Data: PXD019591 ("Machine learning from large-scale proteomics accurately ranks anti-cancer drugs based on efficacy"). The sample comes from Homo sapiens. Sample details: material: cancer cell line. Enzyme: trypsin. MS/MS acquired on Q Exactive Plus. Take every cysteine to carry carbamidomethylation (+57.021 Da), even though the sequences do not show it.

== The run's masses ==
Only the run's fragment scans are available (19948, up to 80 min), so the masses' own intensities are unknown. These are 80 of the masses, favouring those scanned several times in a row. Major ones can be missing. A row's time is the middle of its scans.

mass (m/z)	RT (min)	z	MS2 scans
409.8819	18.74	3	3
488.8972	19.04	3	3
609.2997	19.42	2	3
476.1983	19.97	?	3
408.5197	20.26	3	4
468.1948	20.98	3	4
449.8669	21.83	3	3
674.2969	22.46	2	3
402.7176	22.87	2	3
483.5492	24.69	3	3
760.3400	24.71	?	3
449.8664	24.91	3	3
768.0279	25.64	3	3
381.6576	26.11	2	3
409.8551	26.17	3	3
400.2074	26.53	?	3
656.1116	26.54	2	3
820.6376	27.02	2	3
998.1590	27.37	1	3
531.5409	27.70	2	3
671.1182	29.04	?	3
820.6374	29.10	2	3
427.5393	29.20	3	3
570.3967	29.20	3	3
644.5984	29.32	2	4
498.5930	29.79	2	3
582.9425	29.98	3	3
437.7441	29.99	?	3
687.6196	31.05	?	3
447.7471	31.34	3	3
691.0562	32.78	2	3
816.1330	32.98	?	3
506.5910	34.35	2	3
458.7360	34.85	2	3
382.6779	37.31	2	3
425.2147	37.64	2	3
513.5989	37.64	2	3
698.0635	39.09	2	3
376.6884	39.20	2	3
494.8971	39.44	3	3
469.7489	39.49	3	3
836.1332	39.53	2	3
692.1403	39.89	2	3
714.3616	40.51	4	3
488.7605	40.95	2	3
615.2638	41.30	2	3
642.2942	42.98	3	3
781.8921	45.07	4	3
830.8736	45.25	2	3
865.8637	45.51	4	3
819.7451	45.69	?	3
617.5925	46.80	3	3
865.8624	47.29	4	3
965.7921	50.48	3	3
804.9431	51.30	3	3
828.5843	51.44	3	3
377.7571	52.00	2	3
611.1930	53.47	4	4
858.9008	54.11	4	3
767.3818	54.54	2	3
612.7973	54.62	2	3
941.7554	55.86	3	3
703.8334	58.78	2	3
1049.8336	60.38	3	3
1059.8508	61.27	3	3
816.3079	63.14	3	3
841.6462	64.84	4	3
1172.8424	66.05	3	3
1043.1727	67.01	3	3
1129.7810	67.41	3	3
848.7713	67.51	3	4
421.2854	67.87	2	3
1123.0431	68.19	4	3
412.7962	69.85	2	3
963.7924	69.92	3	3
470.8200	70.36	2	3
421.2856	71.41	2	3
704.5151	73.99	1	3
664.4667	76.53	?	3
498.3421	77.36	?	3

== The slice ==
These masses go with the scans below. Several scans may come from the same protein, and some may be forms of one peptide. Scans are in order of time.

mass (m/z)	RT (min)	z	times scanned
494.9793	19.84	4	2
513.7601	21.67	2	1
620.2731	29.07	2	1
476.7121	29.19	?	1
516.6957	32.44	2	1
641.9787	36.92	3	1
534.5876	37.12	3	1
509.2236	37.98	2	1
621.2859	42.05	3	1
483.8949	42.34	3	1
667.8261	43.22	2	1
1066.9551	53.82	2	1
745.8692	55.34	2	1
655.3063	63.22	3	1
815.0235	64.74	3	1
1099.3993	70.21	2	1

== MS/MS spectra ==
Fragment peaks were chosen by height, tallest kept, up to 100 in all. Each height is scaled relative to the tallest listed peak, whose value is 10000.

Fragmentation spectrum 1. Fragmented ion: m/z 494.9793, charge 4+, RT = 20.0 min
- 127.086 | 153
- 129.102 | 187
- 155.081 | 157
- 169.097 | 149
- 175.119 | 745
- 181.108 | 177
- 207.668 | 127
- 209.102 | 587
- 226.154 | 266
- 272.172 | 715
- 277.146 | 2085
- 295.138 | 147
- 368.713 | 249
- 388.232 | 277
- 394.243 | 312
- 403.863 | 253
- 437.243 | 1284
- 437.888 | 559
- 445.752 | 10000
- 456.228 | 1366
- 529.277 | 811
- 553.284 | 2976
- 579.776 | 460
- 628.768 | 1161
Rank 1: HASSSPES[Phospho]PKPAPAPGSHR [about even, 45%]; or HASSS[Phospho]PESPKPAPAPGSHR [less likely, 30%]; or HAS[Phospho]SSPESPKPAPAPGSHR [less likely, 5%]; or HASS[Phospho]SPESPKPAPAPGSHR [less likely, 5%]
Localization is not certain.
Peak annotations, assuming the first:
- 175.119: y1
- 181.108: a2
- 209.102: b2
- 277.146: y5^2
- 394.243: internal PKPA
- 456.228: y4
- 553.284: y5
- 579.776: b12-H3PO4^2
- 628.768: b12^2

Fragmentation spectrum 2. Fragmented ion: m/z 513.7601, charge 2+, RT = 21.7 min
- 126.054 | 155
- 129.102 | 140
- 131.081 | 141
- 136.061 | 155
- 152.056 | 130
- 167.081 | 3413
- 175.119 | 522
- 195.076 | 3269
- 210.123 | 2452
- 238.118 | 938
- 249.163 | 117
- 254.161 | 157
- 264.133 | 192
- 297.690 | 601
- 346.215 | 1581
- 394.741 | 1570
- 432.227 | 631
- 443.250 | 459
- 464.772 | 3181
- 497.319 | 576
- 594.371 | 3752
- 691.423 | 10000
Rank 1: AS[Phospho]PPPPPKR [almost certain, 99%]
Peak annotations:
- 175.119: y1
- 238.118: b3-H3PO4
- 249.163: y4^2
- 297.690: y5^2
- 346.215: y6^2
- 394.741: y7^2
- 432.227: b5-H3PO4
- 464.772: p-H3PO4^2
- 497.319: y4
- 594.371: y5
- 691.423: y6

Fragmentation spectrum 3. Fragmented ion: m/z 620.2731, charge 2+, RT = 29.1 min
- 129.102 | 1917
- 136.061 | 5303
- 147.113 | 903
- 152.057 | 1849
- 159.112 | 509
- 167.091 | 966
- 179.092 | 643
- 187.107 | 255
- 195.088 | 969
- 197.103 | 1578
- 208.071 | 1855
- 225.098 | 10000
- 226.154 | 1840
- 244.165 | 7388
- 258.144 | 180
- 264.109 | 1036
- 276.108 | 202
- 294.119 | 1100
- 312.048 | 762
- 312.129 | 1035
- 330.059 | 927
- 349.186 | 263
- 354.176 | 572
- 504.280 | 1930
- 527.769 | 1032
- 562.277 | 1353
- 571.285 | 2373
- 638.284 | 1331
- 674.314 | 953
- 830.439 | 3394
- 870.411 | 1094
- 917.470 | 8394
Rank 1: SHSGSIS[Phospho]PYPK [more likely than not, 80%]; or SHSGS[Phospho]ISPYPK [less likely, 15%]
Localization is not certain.
Peak annotations, assuming the first:
- 129.102: y1-H2O
- 147.113: y1
- 197.103: a2
- 225.098: b2
- 226.154: y2-H2O
- 244.165: y2
- 258.144: internal GSI
- 294.119: b3-H2O
- 312.129: b3
- 504.280: y4
- 527.769: y10-H3PO4^2
- 571.285: p-H3PO4^2
- 638.284: b7-H3PO4
- 830.439: y8-H3PO4
- 917.470: y9-H3PO4

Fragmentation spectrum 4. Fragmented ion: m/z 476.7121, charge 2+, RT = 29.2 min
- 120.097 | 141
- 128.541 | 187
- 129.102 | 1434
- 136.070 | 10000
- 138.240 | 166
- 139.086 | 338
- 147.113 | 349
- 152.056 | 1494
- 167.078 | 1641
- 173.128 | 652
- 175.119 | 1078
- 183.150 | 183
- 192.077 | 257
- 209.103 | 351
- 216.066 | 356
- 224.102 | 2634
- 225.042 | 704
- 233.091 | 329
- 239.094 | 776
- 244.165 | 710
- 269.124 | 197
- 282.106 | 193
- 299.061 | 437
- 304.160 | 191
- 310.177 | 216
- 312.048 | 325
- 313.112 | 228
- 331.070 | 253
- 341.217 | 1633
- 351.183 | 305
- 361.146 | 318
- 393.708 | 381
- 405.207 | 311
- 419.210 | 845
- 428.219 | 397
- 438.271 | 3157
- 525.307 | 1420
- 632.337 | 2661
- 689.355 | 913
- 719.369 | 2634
Rank 1: YS[Phospho]PSPPPK [almost certain, 99%]
Peak annotations:
- 129.102: y1-H2O
- 147.113: y1
- 233.091: b2-H3PO4
- 244.165: y2
- 331.070: b2
- 341.217: y3
- 438.271: y4
- 525.307: y5

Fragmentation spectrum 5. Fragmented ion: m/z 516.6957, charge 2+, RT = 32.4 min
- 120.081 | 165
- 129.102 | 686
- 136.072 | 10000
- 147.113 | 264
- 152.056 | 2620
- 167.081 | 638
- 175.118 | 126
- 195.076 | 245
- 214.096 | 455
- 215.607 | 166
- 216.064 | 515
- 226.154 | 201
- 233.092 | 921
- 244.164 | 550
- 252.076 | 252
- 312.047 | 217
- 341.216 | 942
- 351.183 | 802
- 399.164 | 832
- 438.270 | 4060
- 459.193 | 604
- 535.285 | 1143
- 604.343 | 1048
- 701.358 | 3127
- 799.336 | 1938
Compared with scan 4, this peptide measures about 79.97 Da heavier. Recurring here: scan 4's y1, y2, y3 and y4.
Rank 1: YS[Phospho]PS[Phospho]PPPK [almost certain, 98%]
Peak annotations:
- 129.102: y1-H2O
- 147.113: y1
- 226.154: y2-H2O
- 233.092: b2-H3PO4
- 244.164: y2
- 341.216: y3
- 438.270: y4
- 604.343: y6-H3PO4

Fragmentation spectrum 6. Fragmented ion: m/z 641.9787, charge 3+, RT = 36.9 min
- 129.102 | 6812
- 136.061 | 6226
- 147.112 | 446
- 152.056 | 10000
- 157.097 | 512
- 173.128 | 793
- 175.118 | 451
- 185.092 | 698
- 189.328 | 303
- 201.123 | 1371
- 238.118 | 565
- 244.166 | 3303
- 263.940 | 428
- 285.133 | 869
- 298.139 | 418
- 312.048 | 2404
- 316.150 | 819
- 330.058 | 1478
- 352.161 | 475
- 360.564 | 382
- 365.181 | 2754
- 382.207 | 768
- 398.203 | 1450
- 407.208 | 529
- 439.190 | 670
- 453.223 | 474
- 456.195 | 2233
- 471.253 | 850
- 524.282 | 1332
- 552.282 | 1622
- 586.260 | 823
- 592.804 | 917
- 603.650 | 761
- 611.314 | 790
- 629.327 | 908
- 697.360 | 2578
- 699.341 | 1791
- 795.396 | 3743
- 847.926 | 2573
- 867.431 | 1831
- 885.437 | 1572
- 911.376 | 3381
Rank 1: ISDVHFSVKPSASASS[Phospho]PK [more likely than not, 65%]; or ISDVHFSVKPSAS[Phospho]ASSPK [less likely, 15%]; or ISDVHFSVKPSASAS[Phospho]SPK [less likely, 15%]; or ISDVHFSVKPS[Phospho]ASASSPK [less likely, 5%]
Localization is not certain.
Peak annotations, assuming the first:
- 129.102: y1-H2O
- 147.112: y1
- 157.097: y3-H3PO4^2
- 173.128: a2
- 201.123: b2
- 244.166: y2
- 298.139: b3-H2O
- 316.150: b3
- 352.161: internal DVH
- 407.208: y9-H3PO4^2
- 439.190: internal SDVH
- 456.195: y9^2
- 471.253: y5-H3PO4
- 524.282: a5
- 552.282: b5
- 629.327: y7-H3PO4
- 699.341: b6
- 867.431: b8-H2O
- 885.437: b8
- 911.376: y9

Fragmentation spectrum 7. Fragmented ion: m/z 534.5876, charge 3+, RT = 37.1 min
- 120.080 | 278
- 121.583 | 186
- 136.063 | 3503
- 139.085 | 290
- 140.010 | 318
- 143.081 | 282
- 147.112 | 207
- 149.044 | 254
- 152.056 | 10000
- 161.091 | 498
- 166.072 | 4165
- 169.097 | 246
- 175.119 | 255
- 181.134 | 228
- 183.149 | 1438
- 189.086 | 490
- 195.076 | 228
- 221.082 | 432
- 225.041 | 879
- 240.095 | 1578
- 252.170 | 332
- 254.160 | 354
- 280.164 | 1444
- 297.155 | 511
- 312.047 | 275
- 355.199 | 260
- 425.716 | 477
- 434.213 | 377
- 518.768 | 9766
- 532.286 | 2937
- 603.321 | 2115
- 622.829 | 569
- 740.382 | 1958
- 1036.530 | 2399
Rank 1: TSS[Phospho]PIPAQHAPRPY [highly likely, 90%]
Peak annotations:
- 161.091: a2
- 169.097: internal PA
- 189.086: b2
- 254.160: internal PR
- 297.155: internal PAQ
- 434.213: internal PAQH
- 518.768: y9^2
- 532.286: y4
- 603.321: y5
- 740.382: y6
- 1036.530: y9

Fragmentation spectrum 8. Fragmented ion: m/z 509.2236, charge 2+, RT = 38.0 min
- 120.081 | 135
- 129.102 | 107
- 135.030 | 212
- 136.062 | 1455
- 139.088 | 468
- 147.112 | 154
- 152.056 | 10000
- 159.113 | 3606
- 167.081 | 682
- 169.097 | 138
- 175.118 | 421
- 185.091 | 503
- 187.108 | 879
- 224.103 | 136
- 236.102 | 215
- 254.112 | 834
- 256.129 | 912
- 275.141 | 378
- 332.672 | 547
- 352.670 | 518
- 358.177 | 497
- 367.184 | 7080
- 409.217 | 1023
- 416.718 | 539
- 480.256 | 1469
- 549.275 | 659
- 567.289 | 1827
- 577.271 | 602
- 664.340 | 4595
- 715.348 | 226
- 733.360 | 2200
Rank 1: SVS[Phospho]PSASFR [almost certain, 99%]
Peak annotations:
- 120.081: Imm-F
- 159.113: a2
- 167.081: internal PS-H2O
- 169.097: b2-H2O
- 175.118: y1
- 185.091: internal PS
- 187.108: b2
- 256.129: b3-H3PO4
- 275.141: y5-H2O^2
- 332.672: y6^2
- 367.184: y7-H3PO4^2
- 409.217: y3
- 416.718: y8-H3PO4^2
- 480.256: y4
- 549.275: y5-H2O
- 567.289: y5
- 664.340: y6
- 733.360: y7-H3PO4

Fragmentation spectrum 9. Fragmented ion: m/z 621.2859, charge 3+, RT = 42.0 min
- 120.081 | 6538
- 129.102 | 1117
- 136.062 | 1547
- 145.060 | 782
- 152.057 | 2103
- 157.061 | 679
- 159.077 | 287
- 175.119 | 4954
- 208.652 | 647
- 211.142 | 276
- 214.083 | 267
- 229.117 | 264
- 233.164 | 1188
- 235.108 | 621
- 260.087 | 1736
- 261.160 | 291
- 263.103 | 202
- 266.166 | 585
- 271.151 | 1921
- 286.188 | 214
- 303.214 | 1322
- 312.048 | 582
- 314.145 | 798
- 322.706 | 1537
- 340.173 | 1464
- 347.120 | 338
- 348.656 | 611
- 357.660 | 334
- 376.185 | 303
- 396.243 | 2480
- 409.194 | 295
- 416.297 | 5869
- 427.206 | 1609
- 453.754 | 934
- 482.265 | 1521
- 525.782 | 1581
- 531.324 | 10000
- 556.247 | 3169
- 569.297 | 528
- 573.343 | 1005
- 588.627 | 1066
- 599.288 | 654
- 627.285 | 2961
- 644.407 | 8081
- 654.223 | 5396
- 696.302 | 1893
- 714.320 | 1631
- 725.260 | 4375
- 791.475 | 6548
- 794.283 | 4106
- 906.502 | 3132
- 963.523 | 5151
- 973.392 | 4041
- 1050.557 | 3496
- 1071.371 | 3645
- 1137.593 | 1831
Rank 1: LWNT[Phospho]ESSGVHGSTLHR via the M+1 peak [about even, 55%]
Peak annotations:
- 175.119: y1
- 453.754: y8^2
- 482.265: y9^2
- 525.782: y10^2
- 569.297: y11^2
- 794.283: b6-NH3
- 906.502: y8
- 963.523: y9
- 1050.557: y10
- 1137.593: y11

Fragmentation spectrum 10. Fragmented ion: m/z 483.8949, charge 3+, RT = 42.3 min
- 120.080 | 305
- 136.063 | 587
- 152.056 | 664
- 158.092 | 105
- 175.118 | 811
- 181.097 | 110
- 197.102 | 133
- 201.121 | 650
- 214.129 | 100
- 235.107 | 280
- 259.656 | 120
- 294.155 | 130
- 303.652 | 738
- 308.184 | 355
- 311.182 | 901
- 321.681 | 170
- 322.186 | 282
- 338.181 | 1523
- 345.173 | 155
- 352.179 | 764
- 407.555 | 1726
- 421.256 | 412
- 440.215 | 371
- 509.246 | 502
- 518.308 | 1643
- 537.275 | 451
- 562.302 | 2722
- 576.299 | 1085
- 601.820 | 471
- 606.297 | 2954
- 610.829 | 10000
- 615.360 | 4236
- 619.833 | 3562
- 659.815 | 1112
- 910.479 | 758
Rank 1: MPGRPES[Phospho]PPVFR [almost certain, 99%]
Peak annotations:
- 120.080: Imm-F
- 158.092: y1-NH3
- 175.118: y1
- 214.129: internal GR
- 259.656: y4^2
- 308.184: y5^2
- 311.182: internal PGR
- 322.186: y2
- 421.256: y3
- 440.215: y11^3
- 518.308: y4
- 537.275: internal PGRPE
- 562.302: y10-H3PO4^2
- 610.829: y11-H3PO4^2
- 615.360: y5
- 659.815: y11^2
- 910.479: y8-H3PO4

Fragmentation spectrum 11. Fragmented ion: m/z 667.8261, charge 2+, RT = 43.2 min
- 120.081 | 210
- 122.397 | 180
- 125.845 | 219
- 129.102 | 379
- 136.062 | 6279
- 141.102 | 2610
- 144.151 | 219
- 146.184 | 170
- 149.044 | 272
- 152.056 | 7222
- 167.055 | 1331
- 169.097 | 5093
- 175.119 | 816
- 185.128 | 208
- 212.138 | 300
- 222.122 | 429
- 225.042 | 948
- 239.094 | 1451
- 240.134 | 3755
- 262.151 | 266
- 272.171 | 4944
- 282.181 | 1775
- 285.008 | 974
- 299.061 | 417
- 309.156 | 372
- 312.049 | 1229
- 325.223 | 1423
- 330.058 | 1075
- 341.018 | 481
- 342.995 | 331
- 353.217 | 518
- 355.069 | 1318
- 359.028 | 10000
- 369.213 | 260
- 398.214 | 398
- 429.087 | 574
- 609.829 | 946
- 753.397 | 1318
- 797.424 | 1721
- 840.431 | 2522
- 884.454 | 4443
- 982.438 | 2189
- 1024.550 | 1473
Rank 1: APALSGANLTS[Phospho]PR [about even, 60%]
Peak annotations:
- 141.102: a2
- 169.097: b2
- 175.119: y1
- 212.138: a3
- 222.122: b3-H2O
- 240.134: b3
- 272.171: y2
- 282.181: internal PAL
- 325.223: a4
- 353.217: b4
- 369.213: internal PALS
- 797.424: y8-H3PO4
- 884.454: y9-H3PO4
- 982.438: y9

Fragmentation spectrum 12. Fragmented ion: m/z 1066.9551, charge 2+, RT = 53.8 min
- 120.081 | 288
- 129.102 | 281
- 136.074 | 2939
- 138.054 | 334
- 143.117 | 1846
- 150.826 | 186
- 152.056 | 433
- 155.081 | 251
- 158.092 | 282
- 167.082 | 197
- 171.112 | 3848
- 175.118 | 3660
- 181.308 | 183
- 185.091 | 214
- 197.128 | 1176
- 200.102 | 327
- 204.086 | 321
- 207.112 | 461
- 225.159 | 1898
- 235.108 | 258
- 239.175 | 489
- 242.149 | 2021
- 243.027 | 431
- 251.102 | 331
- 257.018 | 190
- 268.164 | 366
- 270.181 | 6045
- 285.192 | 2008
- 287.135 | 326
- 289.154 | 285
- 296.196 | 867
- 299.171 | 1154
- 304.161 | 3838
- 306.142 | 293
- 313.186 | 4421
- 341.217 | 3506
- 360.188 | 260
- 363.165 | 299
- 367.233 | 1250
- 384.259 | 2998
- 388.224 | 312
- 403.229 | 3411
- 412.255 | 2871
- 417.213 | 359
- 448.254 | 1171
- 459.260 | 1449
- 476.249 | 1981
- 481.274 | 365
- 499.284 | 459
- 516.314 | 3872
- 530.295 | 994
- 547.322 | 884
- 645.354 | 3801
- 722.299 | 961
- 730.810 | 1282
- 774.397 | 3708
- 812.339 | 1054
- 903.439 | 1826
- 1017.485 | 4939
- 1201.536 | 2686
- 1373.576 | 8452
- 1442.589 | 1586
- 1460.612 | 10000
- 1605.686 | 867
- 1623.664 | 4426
Rank 1: GLVAAYSGDS[Phospho]DNEEELVER [almost certain, 98%]
Peak annotations:
- 136.074: Imm-Y
- 143.117: a2
- 158.092: y1-NH3
- 171.112: b2
- 175.118: y1
- 207.112: internal AY-CO
- 235.108: internal AY
- 242.149: internal VAA
- 251.102: internal YS
- 270.181: b3
- 287.135: y2-NH3
- 304.161: y2
- 306.142: internal AAY
- 341.217: b4
- 384.259: a5
- 403.229: y3
- 412.255: b5
- 499.284: y4-NH3
- 516.314: y4
- 645.354: y5
- 730.810: y13-H3PO4^2
- 774.397: y6
- 812.339: y14-H3PO4^2
- 903.439: y7
- 1017.485: y8
- 1201.536: y10-H3PO4
- 1373.576: y12-H3PO4
- 1460.612: y13-H3PO4
- 1623.664: y14-H3PO4

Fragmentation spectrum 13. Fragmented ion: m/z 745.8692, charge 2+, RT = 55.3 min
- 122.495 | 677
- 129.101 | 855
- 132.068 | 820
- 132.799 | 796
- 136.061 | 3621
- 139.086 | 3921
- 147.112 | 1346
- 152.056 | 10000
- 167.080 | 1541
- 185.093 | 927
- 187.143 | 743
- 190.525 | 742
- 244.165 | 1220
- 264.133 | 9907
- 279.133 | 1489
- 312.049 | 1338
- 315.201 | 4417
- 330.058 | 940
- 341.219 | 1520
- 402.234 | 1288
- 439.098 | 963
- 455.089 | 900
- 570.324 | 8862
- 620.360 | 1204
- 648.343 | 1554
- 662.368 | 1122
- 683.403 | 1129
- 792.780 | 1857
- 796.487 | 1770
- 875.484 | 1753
Rank 1: S[Phospho]PPTTMLLPASPAK [highly likely, 95%]
Peak annotations:
- 129.101: y1-H2O
- 147.112: y1
- 167.080: b2-H3PO4
- 185.093: internal SP
- 264.133: b3-H3PO4
- 315.201: y3
- 402.234: y4
- 570.324: y6
- 662.368: y13^2
- 683.403: y7
- 796.487: y8

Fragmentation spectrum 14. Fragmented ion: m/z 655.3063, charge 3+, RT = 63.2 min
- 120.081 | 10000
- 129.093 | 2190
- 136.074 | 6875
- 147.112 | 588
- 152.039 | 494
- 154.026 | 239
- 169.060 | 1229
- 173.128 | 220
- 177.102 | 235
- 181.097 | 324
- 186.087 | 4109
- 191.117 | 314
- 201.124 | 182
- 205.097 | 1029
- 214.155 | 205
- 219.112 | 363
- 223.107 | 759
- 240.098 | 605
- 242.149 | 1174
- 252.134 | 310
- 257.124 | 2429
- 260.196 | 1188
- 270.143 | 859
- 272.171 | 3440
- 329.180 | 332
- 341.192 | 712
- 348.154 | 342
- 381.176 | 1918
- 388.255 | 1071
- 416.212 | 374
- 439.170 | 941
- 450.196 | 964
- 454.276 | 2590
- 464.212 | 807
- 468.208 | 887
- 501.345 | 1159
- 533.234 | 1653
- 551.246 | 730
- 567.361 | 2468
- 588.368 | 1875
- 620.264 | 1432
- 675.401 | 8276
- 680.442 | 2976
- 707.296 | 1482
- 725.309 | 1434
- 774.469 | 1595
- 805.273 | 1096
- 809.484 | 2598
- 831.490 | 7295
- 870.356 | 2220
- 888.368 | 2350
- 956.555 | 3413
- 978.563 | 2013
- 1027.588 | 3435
Rank 1: SST[Phospho]PPGESYFGVSSLQLK [about even, 40%]; or S[Phospho]STPPGESYFGVSSLQLK [less likely, 30%]; or SS[Phospho]TPPGESYFGVSSLQLK [less likely, 20%]; or SSTPPGES[Phospho]YFGVSSLQLK [less likely, 5%]
Localization is not certain.
Peak annotations, assuming the first:
- 120.081: Imm-F
- 136.074: Imm-Y
- 147.112: y1
- 173.128: internal SL-CO
- 177.102: internal FG-CO
- 201.124: internal SL
- 205.097: internal FG
- 214.155: internal LQ-CO
- 242.149: internal LQ
- 252.134: internal PPG
- 260.196: y2
- 329.180: internal SLQ
- 381.176: internal PPGE
- 388.255: y3
- 416.212: internal SSLQ
- 468.208: internal PPGES
- 588.368: y5
- 675.401: y6
- 725.309: b8-H3PO4
- 774.469: y7
- 805.273: b8-H2O
- 831.490: y8
- 888.368: b9-H3PO4
- 978.563: y9

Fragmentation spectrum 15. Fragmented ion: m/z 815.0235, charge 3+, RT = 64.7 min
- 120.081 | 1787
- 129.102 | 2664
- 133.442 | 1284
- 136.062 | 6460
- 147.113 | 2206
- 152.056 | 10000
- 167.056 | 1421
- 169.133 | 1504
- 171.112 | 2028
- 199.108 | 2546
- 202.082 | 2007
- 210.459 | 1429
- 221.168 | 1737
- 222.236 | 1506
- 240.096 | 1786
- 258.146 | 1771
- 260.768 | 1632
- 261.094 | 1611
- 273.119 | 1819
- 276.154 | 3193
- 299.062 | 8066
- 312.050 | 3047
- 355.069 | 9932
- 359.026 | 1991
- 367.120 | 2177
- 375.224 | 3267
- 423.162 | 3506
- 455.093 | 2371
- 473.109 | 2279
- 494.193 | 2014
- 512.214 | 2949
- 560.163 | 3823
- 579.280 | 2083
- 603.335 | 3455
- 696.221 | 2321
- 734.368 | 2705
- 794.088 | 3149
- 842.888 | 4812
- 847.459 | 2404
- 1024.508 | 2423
Rank 1: EQNS[Phospho]ALPTSSQDEELMEVVEK [less likely, 35%]; or EQNSALPTSS[Phospho]QDEELMEVVEK [less likely, 25%]; or EQNSALPTS[Phospho]SQDEELMEVVEK [less likely, 15%]; or EQNSALPT[Phospho]SSQDEELMEVVEK [less likely, 15%]
Localization is not certain.
Peak annotations, assuming the first:
- 129.102: y1-H2O
- 147.113: y1
- 240.096: b2-H2O
- 258.146: y2-H2O
- 276.154: y2
- 375.224: y3
- 512.214: b5-H3PO4
- 603.335: y5
- 847.459: y7

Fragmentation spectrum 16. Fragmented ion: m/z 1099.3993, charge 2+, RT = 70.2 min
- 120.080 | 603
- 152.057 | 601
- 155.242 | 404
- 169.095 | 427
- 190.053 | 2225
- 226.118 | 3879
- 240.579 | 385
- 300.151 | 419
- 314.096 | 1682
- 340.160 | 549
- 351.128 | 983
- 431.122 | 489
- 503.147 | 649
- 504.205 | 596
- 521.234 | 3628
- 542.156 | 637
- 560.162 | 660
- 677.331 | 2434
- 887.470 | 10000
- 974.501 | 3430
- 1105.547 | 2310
Rank 1: not identified

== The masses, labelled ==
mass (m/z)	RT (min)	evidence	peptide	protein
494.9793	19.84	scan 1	HASSSPES[Phospho]PKPAPAPGSHR (site uncertain)	SRRM2
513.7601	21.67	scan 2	AS[Phospho]PPPPPKR	SRRM1
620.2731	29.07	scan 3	SHSGSIS[Phospho]PYPK (site uncertain)	SRRM2
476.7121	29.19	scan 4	YS[Phospho]PSPPPK	SRRM1
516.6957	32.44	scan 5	YS[Phospho]PS[Phospho]PPPK	SRRM1
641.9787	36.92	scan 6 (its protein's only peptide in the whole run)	ISDVHFSVKPSASASS[Phospho]PK (site uncertain)	CBX6 (rests on one peptide)
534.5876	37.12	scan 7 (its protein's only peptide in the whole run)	TSS[Phospho]PIPAQHAPRPY	RNF31 (rests on one peptide)
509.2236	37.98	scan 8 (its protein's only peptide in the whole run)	SVS[Phospho]PSASFR	TLE4 (rests on one peptide)
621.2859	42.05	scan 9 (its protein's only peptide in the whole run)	LWNT[Phospho]ESSGVHGSTLHR via the M+1 peak (uncertain)	MAPKBP1, if the peptide is right (rests on one peptide)
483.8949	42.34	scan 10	MPGRPES[Phospho]PPVFR	KANK2
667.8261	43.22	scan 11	APALSGANLTS[Phospho]PR (uncertain)	SRRM2, if the peptide is right
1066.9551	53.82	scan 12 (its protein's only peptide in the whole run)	GLVAAYSGDS[Phospho]DNEEELVER	RBM5 (rests on one peptide)
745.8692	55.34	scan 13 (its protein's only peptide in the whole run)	S[Phospho]PPTTMLLPASPAK	HMGXB4 (rests on one peptide)
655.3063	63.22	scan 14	SST[Phospho]PPGESYFGVSSLQLK (site uncertain)	SRRM2
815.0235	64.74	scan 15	EQNS[Phospho]ALPTSSQDEELMEVVEK (site uncertain)	SRRM2
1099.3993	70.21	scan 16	no label	-

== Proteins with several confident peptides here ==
- Scans 1, 3, 14 and 15: 4 peptides of Serine/arginine repetitive matrix protein 2 (SRRM2, Q9UQ35). These scans cover residues 433-451, 988-998, 1041-1058 and 1224-1244 of its 2752 residues. Scan 11 may belong here too.
- Scans 2, 4 and 5: 2 peptides of Serine/arginine repetitive matrix protein 1 (SRRM1, Q8IYB3). These scans cover residues 604-611 and 615-623 of its 904 residues.